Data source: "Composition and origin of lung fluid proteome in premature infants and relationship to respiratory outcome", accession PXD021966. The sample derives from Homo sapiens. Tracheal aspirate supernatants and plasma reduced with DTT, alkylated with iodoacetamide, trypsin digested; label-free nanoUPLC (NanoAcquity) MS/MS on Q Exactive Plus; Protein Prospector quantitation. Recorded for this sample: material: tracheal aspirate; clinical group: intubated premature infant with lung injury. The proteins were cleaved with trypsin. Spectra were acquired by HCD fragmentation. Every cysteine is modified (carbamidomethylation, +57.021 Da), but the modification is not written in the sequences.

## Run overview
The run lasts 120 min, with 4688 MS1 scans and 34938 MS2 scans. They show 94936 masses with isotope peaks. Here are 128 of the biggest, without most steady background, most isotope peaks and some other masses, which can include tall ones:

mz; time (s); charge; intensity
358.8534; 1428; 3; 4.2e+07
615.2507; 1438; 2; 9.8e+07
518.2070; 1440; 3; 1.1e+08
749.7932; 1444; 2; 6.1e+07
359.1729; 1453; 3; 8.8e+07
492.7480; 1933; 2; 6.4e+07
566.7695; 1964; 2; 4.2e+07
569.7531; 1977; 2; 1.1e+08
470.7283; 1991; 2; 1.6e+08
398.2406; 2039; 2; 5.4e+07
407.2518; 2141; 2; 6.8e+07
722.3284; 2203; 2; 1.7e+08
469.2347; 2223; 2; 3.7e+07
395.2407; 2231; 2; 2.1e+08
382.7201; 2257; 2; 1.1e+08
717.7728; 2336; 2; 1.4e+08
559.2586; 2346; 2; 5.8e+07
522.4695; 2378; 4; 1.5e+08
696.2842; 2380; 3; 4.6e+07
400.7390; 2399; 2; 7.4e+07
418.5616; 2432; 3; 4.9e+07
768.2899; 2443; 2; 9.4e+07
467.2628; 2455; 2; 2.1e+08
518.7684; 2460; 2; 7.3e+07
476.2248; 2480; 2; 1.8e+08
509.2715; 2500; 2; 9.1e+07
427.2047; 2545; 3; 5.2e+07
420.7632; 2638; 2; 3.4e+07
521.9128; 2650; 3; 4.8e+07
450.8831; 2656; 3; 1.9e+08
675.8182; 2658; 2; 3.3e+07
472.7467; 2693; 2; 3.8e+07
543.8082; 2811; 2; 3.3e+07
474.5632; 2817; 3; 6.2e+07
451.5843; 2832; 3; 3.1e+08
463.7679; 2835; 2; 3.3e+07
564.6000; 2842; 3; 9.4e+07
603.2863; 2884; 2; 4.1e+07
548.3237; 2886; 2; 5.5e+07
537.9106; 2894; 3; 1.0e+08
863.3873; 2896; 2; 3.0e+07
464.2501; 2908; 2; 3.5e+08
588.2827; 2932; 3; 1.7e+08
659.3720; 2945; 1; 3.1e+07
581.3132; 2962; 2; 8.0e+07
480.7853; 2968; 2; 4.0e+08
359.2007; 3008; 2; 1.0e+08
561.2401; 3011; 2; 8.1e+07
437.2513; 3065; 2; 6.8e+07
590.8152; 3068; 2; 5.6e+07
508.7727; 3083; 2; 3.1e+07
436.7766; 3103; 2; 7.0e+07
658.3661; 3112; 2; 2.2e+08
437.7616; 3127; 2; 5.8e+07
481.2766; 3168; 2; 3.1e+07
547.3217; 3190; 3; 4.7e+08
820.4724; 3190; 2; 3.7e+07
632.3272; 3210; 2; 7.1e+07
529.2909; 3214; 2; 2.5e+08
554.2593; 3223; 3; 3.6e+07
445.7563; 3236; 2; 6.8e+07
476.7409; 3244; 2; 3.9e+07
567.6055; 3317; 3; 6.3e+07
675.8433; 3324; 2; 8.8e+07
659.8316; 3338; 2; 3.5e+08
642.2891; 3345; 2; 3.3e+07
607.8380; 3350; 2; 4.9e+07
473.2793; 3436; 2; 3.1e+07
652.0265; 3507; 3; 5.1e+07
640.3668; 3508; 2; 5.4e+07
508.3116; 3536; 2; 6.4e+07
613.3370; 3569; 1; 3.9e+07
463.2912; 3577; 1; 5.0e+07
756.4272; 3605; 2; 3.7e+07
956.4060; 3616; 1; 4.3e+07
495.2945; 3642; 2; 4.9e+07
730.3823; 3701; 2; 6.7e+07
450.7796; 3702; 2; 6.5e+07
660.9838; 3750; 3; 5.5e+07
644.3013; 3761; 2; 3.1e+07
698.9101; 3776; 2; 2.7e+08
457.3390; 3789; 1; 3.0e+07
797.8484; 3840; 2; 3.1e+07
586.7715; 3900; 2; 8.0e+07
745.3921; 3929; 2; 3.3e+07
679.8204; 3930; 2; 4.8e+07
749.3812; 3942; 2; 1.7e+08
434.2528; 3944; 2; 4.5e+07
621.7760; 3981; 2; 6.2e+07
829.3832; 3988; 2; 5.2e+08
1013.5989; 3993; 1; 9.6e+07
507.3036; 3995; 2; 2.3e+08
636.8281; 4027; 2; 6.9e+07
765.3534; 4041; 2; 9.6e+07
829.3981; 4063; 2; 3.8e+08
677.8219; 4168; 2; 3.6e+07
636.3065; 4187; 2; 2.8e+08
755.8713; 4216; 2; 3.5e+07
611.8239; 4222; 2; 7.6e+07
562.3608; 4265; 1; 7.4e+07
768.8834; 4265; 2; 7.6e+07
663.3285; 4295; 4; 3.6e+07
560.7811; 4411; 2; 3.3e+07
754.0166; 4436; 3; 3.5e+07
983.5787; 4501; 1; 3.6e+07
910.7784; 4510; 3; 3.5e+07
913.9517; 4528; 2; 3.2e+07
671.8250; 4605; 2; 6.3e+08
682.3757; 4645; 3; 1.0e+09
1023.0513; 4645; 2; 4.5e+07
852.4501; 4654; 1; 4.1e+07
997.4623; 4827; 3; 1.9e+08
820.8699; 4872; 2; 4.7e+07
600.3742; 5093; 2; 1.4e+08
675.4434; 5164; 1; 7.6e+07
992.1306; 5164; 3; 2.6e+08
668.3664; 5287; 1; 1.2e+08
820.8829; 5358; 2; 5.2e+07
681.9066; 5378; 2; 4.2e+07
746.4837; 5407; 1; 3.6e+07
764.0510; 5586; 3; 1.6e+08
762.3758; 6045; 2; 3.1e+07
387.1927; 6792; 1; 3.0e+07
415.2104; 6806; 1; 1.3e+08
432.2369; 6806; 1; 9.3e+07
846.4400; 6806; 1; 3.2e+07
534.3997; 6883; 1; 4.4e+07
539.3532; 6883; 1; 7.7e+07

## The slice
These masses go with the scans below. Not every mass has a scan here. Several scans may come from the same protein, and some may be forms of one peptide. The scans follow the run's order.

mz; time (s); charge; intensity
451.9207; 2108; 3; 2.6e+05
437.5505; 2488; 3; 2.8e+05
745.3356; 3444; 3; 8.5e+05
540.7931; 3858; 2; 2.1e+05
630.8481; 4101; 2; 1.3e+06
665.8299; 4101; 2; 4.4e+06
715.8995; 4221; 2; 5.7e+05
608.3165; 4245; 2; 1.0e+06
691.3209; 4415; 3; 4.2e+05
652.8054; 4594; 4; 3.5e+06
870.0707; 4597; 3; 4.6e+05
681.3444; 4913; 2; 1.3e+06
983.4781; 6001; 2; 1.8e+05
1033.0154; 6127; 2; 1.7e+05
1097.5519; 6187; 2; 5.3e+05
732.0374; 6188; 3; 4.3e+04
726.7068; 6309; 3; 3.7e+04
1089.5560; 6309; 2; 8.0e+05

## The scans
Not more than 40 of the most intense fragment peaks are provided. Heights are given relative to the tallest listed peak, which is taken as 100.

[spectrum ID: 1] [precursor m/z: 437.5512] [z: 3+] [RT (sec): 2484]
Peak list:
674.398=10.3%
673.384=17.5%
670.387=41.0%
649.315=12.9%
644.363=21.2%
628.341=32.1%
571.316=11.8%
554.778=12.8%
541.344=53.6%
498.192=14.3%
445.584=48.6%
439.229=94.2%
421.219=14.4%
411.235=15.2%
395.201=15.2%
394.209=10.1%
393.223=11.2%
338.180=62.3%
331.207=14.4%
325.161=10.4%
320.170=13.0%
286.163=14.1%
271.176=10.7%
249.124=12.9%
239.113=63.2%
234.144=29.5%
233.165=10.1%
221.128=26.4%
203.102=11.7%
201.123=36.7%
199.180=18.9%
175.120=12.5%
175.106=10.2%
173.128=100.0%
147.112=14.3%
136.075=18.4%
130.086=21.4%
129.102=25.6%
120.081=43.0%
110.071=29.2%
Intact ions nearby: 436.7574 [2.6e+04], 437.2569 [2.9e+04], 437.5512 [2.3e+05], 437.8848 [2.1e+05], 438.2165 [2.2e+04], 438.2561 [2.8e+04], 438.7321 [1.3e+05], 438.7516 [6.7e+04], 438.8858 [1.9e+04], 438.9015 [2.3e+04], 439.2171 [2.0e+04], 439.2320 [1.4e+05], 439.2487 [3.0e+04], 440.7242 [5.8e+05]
Ranking:
1. TTFYQHLADSK, possible, 50%
Protein: Antithrombin-III (SERPINC1, P01008), if the peptide is right
Fragment assignments:
110.07,imm(H)
120.08,imm(F)
129.10,y1-18
130.09,y1-17
136.08,imm(Y)
147.11,y1
175.11,a2
203.10,b2
234.14,y2
554.78,y9^2+

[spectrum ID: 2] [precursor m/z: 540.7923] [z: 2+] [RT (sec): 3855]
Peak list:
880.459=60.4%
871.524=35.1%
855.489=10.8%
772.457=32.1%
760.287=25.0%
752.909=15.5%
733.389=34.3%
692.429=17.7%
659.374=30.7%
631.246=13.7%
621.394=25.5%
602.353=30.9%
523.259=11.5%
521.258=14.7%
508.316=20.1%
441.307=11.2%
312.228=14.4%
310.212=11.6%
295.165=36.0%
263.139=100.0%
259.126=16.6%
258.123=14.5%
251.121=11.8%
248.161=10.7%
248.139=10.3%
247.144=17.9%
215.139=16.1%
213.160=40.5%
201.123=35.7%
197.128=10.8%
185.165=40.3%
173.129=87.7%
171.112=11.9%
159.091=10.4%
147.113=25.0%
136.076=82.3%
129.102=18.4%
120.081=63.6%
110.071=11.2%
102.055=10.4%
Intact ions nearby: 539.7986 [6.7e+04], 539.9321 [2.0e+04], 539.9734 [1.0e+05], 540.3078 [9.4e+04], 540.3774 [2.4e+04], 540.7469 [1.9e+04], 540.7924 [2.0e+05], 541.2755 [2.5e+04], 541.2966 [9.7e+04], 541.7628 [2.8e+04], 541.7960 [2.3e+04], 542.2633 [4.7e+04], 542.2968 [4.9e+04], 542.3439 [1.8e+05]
Ranking:
1. SLFMLNEVK, confident, 98%
Protein: Kininogen-1 (KNG1, P01042)
Fragment assignments:
102.06,imm(E)
120.08,imm(F)
129.10,y1-18
147.11,y1
173.13,a2
201.12,b2
602.35,y5
733.39,y6
880.46,y7

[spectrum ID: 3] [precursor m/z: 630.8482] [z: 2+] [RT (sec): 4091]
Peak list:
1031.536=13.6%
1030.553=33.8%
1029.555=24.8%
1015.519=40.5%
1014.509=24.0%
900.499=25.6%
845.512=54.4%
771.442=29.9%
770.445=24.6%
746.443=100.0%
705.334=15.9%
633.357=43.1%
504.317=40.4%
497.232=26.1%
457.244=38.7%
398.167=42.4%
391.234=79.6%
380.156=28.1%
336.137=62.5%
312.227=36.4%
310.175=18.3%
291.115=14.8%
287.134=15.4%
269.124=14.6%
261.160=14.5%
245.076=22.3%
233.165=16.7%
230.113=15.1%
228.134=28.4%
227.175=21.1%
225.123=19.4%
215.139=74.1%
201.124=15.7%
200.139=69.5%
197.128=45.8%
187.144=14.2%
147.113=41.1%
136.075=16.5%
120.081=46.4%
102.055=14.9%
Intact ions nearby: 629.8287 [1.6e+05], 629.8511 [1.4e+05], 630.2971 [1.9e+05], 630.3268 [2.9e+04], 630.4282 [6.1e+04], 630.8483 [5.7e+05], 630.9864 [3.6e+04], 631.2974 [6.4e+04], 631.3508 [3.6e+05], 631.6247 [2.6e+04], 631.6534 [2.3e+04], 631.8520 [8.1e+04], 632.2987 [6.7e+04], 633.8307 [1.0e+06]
Ranking:
1. EGTQVLELPFK, confident, 99%
Protein: Antithrombin-III (SERPINC1, P01008)
Fragment assignments:
102.06,a1
120.08,imm(F)
147.11,y1
269.12,int(GTQ-18)
287.13,int(GTQ)
391.23,y3
398.17,b4-18
497.23,b5-18
504.32,y4
633.36,y5
746.44,y6
845.51,y7

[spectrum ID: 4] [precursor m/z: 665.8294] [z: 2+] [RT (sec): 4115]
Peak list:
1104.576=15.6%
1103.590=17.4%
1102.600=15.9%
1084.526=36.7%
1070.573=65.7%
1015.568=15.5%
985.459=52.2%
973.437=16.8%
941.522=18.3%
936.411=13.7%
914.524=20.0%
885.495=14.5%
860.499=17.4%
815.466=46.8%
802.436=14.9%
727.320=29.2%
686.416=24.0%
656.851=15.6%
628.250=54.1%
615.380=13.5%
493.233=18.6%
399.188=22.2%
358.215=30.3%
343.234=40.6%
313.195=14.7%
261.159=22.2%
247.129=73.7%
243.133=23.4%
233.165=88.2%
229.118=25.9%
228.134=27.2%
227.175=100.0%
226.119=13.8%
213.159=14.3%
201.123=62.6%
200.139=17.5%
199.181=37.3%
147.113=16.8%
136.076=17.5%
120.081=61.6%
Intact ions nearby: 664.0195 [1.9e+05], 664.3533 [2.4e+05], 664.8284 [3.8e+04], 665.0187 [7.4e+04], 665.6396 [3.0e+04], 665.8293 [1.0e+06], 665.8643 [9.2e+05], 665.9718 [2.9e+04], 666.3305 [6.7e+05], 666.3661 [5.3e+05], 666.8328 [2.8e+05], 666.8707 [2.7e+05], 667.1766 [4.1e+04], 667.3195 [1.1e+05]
Ranking:
1. LLMPQCNQVLD, likely, 75%
Protein: Pulmonary surfactant-associated protein B (SFTPB, P07988), if the peptide is right
Fragment assignments:
199.18,a2
227.18,b2
229.12,y2-18
247.13,y2
358.22,b3
628.25,int(PQCNQ)
727.32,int(PQCNQV)
973.44,y8
985.46,b8
1084.53,b9

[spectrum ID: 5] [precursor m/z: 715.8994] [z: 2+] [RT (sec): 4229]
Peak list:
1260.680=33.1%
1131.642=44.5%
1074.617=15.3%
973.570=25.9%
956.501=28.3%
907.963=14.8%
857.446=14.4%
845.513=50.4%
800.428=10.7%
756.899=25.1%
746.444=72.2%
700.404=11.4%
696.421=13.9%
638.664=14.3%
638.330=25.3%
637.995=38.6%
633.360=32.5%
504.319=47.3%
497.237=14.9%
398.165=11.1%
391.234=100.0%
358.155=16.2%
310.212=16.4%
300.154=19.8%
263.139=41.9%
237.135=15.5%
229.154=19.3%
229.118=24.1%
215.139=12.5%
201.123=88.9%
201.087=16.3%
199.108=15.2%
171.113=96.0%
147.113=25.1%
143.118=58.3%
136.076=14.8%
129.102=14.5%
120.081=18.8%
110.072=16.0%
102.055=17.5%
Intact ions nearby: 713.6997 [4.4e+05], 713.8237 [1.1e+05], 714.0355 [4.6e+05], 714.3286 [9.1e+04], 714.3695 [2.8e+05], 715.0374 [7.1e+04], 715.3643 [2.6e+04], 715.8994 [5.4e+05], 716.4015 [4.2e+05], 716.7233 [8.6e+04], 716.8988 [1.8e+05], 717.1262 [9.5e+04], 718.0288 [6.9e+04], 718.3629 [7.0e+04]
Compared with scan 3, this peptide measures about 170.10 Da heavier. Recurring here: that scan's y1, y3, y4, y5, y6 and y7.
Ranking:
1. VAEGTQVLELPFK, confident, 99%
Protein: Antithrombin-III (SERPINC1, P01008)
Fragment assignments:
102.06,imm(E)
120.08,imm(F)
129.10,y1-18
143.12,a2
147.11,y1
171.11,b2
201.09,int(AE)
300.15,b3
391.23,y3
504.32,y4
633.36,y5
746.44,y6
845.51,y7
973.57,y8
1074.62,y9
1131.64,y10
1260.68,y11

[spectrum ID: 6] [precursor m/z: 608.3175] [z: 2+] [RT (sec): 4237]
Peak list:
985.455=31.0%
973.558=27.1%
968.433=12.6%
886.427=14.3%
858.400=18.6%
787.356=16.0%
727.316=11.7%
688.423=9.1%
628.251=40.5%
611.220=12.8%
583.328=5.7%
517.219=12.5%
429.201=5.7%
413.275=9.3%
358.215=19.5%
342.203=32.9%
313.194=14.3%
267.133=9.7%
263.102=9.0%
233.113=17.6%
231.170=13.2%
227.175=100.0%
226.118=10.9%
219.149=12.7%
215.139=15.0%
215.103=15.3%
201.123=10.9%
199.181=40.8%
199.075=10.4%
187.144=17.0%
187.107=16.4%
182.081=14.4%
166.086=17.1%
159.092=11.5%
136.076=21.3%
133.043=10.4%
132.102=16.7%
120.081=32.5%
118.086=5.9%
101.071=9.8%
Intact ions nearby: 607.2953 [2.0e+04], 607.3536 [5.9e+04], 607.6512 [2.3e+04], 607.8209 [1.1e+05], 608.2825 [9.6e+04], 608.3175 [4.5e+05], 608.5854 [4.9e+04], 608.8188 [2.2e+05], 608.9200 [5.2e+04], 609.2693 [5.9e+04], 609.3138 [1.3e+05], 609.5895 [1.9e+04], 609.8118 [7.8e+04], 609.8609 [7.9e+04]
Ranking:
1. LLMPQCNQVL, confident, 99%
Protein: Pulmonary surfactant-associated protein B (SFTPB, P07988)
Fragment assignments:
101.07,imm(Q)
132.10,y1
133.04,imm(C(cam))
199.18,a2
227.18,b2
231.17,y2
342.20,y3-17
358.22,b3
583.33,b5
628.25,int(PQCNQ)
727.32,int(PQCNQV)
968.43,b8-17
985.46,b8

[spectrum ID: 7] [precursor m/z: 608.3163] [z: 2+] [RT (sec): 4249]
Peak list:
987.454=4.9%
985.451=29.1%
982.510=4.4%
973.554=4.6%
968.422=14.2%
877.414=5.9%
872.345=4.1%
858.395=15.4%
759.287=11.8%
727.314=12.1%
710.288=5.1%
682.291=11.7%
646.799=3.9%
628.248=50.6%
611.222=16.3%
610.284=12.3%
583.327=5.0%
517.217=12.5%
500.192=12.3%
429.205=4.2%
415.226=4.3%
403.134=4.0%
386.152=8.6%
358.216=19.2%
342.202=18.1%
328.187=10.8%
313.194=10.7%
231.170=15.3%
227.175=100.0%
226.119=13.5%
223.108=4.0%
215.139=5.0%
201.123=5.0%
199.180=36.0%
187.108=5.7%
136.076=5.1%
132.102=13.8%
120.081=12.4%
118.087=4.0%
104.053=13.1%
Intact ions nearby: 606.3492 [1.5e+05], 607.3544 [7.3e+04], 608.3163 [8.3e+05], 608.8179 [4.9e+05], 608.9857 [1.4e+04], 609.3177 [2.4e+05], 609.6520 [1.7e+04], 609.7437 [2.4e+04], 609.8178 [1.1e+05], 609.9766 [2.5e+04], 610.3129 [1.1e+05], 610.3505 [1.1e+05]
The same precursor as scan 6 and at about the same time. Shared peaks include scan 6's b2, b3, b5, b8, y1 and y2.
Ranking:
1. LLMPQCNQVL, confident, 99%
Protein: Pulmonary surfactant-associated protein B (SFTPB, P07988)
Fragment assignments:
104.05,imm(M)
132.10,y1
199.18,a2
226.12,int(PQ)
227.18,b2
231.17,y2
342.20,y3-17
358.22,b3
386.15,int(PQC)
500.19,int(PQCN)
583.33,b5
628.25,int(PQCNQ)
727.31,int(PQCNQV)
985.45,b8

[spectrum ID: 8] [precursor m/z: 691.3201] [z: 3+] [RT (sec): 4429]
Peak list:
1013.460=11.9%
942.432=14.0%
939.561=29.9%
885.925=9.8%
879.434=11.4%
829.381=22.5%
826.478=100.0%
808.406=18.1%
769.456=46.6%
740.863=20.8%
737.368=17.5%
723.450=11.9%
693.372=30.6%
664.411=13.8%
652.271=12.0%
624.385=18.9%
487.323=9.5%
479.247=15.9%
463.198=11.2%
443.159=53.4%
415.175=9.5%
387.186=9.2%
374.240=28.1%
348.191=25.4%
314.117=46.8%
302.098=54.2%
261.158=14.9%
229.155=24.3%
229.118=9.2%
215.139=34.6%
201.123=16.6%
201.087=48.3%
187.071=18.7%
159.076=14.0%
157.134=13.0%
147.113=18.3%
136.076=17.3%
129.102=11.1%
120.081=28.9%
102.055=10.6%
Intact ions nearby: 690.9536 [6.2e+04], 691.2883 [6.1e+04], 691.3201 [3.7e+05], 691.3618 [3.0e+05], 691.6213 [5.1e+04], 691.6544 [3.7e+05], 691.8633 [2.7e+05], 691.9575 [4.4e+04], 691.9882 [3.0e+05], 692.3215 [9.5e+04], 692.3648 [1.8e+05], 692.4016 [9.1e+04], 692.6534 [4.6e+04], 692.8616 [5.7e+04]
Ranking:
1. ADDLCQECEDIVHILNK, confident, 99%
Protein: Pulmonary surfactant-associated protein B (SFTPB, P07988)
Fragment assignments:
102.06,imm(E)
129.10,y1-18
147.11,y1
159.08,a2
187.07,b2
261.16,y2
302.10,b3
374.24,y3
487.32,y4
624.39,y5
723.45,y6
740.86,y12-17^2+
829.38,y13^2+
885.93,y14^2+

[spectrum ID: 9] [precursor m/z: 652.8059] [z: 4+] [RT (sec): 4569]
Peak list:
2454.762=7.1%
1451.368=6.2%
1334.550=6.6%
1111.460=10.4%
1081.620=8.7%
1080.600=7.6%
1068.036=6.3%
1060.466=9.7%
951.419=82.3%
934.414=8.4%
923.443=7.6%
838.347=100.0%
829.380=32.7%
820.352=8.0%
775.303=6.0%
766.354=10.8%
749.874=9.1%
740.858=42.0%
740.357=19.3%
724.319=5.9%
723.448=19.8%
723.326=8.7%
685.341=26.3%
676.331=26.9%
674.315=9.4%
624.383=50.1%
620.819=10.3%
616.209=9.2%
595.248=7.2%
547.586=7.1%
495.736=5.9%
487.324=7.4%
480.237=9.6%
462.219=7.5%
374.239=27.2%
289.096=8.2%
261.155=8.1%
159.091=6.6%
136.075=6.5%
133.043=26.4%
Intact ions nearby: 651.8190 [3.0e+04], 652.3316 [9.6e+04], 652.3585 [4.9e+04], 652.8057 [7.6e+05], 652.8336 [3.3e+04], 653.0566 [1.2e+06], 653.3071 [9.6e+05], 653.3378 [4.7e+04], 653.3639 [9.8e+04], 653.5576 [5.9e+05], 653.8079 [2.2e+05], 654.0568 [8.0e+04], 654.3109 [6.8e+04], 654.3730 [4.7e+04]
Relative to scan 8, this peptide measures about 536.26 Da heavier. The peaks in common include scan 8's y2, y3, y4, y5, y6 and y13^2+. Moved by the same mass: that scan's b2 to 723.33 (b7 here), b3 to 838.35 (b8 here).
Ranking:
1. WGHVGADDLCQECEDIVHILNK, confident, 99%
Protein: Pulmonary surfactant-associated protein B (SFTPB, P07988)
Fragment assignments:
133.04,imm(C(cam))
159.09,imm(W)
261.16,y2
289.10,int(CQ)
374.24,y3
462.22,b4-18
480.24,b4
487.32,y4
620.82,y10^2+
624.38,y5
676.33,y11-18^2+
685.34,y11^2+
723.33,b7
723.45,y6
740.36,y12-18^2+
740.86,y12-17^2+
829.38,y13^2+
838.35,b8
951.42,b9
1080.60,y9
1111.46,b10

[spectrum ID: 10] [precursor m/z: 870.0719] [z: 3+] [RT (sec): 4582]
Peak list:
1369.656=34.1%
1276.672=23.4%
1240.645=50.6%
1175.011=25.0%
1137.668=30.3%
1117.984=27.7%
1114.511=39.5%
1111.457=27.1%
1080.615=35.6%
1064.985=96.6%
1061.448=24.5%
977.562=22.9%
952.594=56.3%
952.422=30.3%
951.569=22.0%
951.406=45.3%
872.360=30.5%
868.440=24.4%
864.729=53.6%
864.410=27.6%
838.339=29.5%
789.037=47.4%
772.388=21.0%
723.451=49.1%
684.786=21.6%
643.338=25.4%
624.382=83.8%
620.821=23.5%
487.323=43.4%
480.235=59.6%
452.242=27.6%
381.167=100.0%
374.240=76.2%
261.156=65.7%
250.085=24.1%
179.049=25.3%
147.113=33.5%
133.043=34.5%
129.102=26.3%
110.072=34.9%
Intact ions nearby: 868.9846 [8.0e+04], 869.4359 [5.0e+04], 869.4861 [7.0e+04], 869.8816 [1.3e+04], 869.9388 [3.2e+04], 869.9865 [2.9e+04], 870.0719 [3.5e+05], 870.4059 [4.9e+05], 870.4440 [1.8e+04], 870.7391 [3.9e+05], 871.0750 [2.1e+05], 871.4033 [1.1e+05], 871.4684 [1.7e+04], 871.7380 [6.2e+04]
The same neutral mass as scan 9, in a different charge state and at about the same time. Recurring here: scan 9's b4, b10, y2, y3, y4, y5, y6 and y10^2+.
Ranking:
1. WGHVGADDLCQECEDIVHILNK, confident, 99%
Protein: Pulmonary surfactant-associated protein B (SFTPB, P07988)
Fragment assignments:
110.07,imm(H)
129.10,y1-18
133.04,imm(C(cam))
147.11,y1
261.16,y2
374.24,y3
381.17,b3
452.24,a4
480.24,b4
487.32,y4
620.82,y10^2+
624.38,y5
684.79,b12^2+
723.45,y6
789.04,y20^3+
951.57,y8
1061.45,b18^2+
1064.99,y18^2+
1111.46,b10
1114.51,y19^2+
1117.98,b19^2+
1240.65,y10

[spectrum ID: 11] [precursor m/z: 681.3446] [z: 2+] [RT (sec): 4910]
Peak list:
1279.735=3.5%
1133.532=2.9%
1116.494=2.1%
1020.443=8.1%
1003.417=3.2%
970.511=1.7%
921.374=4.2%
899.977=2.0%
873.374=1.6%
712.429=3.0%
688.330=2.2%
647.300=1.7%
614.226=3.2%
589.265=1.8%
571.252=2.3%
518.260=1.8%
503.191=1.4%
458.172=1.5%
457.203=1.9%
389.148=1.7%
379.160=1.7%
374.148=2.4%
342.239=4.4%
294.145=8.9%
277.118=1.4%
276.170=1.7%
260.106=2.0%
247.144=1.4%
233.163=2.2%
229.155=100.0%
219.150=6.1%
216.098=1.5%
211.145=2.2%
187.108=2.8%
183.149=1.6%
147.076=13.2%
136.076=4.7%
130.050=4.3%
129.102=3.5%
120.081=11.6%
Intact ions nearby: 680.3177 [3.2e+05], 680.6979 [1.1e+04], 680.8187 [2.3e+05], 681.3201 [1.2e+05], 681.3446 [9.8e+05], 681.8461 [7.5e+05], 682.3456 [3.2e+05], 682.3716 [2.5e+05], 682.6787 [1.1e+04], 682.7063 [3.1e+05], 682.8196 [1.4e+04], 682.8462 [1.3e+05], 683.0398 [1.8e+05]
Ranking:
1. FLEQECNVLPL, confident, 98%
Protein: Pulmonary surfactant-associated protein B (SFTPB, P07988)
Fragment assignments:
120.08,imm(F)
211.15,y2-18
229.16,y2
233.16,a2
342.24,y3
374.15,int(CNV)
503.19,int(ECNV)
518.26,b4
647.30,b5
921.37,b7
1003.42,b8-17
1020.44,b8
1116.49,b9-17
1133.53,b9

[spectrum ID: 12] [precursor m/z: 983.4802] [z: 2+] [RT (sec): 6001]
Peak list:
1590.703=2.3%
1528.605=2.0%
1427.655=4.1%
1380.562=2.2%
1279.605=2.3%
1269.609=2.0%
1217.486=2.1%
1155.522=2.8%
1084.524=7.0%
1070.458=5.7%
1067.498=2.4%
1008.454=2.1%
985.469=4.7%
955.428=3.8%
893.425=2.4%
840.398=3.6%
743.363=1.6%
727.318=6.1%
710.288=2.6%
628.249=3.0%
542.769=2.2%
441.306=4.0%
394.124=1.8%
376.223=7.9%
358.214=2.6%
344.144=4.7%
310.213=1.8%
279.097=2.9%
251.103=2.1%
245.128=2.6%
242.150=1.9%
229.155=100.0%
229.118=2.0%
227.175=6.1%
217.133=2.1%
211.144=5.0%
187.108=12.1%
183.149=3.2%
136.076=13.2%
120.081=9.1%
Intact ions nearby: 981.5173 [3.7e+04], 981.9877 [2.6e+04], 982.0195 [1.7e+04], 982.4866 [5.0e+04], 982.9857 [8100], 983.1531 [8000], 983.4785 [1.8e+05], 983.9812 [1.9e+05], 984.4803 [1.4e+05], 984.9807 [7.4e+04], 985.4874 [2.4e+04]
Compared with scan 6, this peptide measures about 750.33 Da heavier. Shared peaks include scan 6's b2, b3 and b8.
Ranking:
1. LLMPQCNQVLDDYFPL, confident, 99%
Protein: Pulmonary surfactant-associated protein B (SFTPB, P07988)
Fragment assignments:
120.08,imm(F)
136.08,imm(Y)
211.14,y2-18
217.13,int(FP-28)
227.18,b2
229.12,int(LD)
229.16,y2
245.13,int(FP)
251.10,int(DY-28)
279.10,int(DY)
344.14,int(LDD)
358.21,b3
376.22,y3
394.12,int(DDY)
628.25,int(PQCNQ)
727.32,int(PQCNQV)
743.36,b6
985.47,b8
1067.50,b9-17
1084.52,b9
1427.66,b12
1590.70,b13

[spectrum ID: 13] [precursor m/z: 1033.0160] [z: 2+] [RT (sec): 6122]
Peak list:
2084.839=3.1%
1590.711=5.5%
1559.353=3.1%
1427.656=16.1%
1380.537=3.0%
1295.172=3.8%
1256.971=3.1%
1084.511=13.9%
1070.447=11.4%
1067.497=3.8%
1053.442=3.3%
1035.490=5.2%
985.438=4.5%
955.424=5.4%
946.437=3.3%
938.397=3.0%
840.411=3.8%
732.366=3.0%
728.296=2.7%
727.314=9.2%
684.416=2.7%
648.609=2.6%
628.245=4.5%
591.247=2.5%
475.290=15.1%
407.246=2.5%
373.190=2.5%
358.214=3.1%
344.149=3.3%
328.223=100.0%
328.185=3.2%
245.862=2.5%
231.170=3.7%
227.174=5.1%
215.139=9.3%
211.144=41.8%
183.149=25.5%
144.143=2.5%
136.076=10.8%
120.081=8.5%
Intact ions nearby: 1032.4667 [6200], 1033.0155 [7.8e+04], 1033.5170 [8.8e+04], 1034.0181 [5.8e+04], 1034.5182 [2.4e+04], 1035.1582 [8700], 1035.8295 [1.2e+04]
Against scan 12, the neutral mass is about 99.07 Da heavier. Recurring here: scan 12's b2, b3, b9, b12 and b13. Moved by the same mass: that scan's y2 to 328.22 (y3 here), y3 to 475.29 (y4 here).
Ranking:
1. LLMPQCNQVLDDYFPLV, probable, 90%
Protein: Pulmonary surfactant-associated protein B (SFTPB, P07988)
Fragment assignments:
120.08,imm(F)
136.08,imm(Y)
183.15,int(PL-28)
211.14,int(PL)
227.17,b2
231.17,y2
328.19,int(VLD)
328.22,y3
358.21,b3
475.29,y4
628.25,int(PQCNQ)
727.31,int(PQCNQV)
985.44,b8
1067.50,b9-17
1084.51,b9
1427.66,b12
1590.71,b13

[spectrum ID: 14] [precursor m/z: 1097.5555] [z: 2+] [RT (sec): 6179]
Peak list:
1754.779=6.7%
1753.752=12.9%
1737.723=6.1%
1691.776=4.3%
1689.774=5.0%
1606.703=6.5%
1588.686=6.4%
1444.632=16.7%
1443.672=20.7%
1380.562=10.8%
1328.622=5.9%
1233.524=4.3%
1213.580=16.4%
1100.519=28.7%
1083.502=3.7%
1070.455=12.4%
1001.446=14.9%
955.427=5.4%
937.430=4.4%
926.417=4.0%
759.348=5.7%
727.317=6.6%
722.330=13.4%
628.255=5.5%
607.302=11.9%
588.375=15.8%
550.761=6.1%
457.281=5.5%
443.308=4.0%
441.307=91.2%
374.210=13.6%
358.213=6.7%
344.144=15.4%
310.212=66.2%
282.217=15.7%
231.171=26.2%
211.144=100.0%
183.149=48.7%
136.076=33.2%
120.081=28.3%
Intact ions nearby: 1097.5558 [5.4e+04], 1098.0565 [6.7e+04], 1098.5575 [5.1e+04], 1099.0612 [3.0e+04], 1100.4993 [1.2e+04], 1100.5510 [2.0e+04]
Ranking:
1. LLM(ox)PQCNQVLDDYFPLVI, probable, 95%
Protein: Pulmonary surfactant-associated protein B (SFTPB, P07988)
Fragment assignments:
120.08,imm(F)
136.08,imm(Y)
183.15,int(PL-28)
211.14,int(PL)
231.17,y2
310.21,b3-64
344.14,int(LDD)
358.21,int(FPL)
374.21,b3
441.31,y4
457.28,int(FPLV)
588.38,y5
727.32,int(PQCNQV)
759.35,b6
1001.45,b8
1083.50,b9-17
1100.52,b9
1328.62,b11
1443.67,b12
1588.69,b13-18
1606.70,b13

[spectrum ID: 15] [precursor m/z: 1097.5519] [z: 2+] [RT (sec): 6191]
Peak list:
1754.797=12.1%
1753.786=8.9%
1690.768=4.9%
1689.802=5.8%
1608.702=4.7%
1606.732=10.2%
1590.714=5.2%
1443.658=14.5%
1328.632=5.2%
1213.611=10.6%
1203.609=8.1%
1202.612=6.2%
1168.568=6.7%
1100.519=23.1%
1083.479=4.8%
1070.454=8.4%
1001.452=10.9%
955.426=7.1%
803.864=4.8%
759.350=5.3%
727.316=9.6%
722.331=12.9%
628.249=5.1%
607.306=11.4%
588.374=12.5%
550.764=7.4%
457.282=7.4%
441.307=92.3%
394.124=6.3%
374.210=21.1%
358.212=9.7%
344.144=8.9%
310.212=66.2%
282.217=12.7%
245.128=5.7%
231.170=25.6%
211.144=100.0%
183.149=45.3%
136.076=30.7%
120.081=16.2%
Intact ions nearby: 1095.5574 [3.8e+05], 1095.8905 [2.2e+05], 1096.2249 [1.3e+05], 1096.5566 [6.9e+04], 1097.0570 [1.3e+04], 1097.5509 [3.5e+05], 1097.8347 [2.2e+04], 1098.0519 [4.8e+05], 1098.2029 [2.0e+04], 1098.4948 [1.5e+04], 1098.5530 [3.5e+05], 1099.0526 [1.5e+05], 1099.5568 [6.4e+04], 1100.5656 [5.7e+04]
Same precursor as scan 14 and at about the same time. Recurring here: that scan's b8, b9, b11, b12, b13, y2, y4 and y5.
Ranking:
1. LLM(ox)PQCNQVLDDYFPLVI, confident, 98%
Protein: Pulmonary surfactant-associated protein B (SFTPB, P07988)
Fragment assignments:
120.08,imm(F)
136.08,imm(Y)
183.15,int(PL-28)
211.14,int(PL)
231.17,y2
245.13,int(FP)
310.21,b3-64
344.14,int(LDD)
358.21,int(FPL)
374.21,b3
394.12,int(DDY)
441.31,y4
457.28,int(FPLV)
588.37,y5
628.25,int(PQCNQ)
727.32,int(PQCNQV)
759.35,b6
1001.45,b8
1100.52,b9
1213.61,b10
1328.63,b11
1443.66,b12
1606.73,b13
1689.80,b14-64
1753.79,b14
1754.80,b14 M+1

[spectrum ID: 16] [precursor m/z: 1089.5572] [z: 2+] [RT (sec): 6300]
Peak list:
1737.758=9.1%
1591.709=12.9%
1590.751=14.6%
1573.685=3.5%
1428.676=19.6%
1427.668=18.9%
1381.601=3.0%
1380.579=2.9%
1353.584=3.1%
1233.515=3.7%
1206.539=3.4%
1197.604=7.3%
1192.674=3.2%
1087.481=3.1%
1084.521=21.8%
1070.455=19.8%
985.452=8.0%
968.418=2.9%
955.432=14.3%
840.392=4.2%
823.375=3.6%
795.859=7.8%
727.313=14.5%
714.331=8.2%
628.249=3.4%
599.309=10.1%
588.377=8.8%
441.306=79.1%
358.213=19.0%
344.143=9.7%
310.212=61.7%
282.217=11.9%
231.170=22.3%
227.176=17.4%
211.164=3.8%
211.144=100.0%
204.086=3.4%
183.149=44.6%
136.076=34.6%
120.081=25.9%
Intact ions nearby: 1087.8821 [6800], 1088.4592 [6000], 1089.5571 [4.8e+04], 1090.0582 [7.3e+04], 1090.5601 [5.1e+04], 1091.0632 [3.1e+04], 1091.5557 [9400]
Compared with scan 15, the neutral mass is about 15.99 Da lighter. The peaks in common include that scan's y2, y4 and y5. Moved by the same mass: scan 15's b3 to 358.21, b8 to 985.45, b9 to 1084.52, b10 to 1197.60, b12 to 1427.67.
Ranking:
1. LLMPQCNQVLDDYFPLVI, confident, 99%
Protein: Pulmonary surfactant-associated protein B (SFTPB, P07988)
Fragment assignments:
120.08,imm(F)
136.08,imm(Y)
183.15,int(PL-28)
211.14,int(PL)
227.18,b2
231.17,y2
310.21,int(PLV)
344.14,int(LDD)
358.21,b3
441.31,y4
588.38,y5
628.25,int(PQCNQ)
727.31,int(PQCNQV)
968.42,b8-17
985.45,b8
1084.52,b9
1197.60,b10
1427.67,b12
1428.68,b12 M+1
1573.69,b13-17
1590.75,b13

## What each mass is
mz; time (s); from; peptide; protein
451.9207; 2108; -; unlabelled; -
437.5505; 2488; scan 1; TTFYQHLADSK (only a guess); SERPINC1, if the peptide is right
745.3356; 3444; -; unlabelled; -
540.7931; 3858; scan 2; SLFMLNEVK; KNG1
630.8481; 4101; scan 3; EGTQVLELPFK; SERPINC1
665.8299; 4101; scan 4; LLMPQCNQVLD (uncertain); SFTPB, if the peptide is right
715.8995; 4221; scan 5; VAEGTQVLELPFK; SERPINC1
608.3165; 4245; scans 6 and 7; LLMPQCNQVL; SFTPB
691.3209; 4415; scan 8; ADDLCQECEDIVHILNK; SFTPB
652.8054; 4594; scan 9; WGHVGADDLCQECEDIVHILNK; SFTPB
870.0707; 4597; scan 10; WGHVGADDLCQECEDIVHILNK; SFTPB
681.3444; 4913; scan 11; FLEQECNVLPL; SFTPB
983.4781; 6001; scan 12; LLMPQCNQVLDDYFPL; SFTPB
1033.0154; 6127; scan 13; LLMPQCNQVLDDYFPLV; SFTPB
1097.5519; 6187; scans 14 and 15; LLM(ox)PQCNQVLDDYFPLVI; SFTPB
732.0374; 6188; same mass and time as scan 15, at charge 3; LLM(ox)PQCNQVLDDYFPLVI; SFTPB
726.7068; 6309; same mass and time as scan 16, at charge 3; LLMPQCNQVLDDYFPLVI; SFTPB
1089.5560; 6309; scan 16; LLMPQCNQVLDDYFPLVI; SFTPB

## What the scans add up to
- Scans 3 and 5: 2 peptides of Antithrombin-III (SERPINC1, P01008). These scans cover residues 295-307 of its 464 residues. Scan 1 may belong here too.
- Scans 6, 7, 8, 9, 10, 11, 12, 13, 14, 15 and 16: 7 peptides of Pulmonary surfactant-associated protein B (SFTPB, P07988). These scans cover residues 60-81, 95-105 and 107-124 of its 381 residues. Scan 4 may belong here too.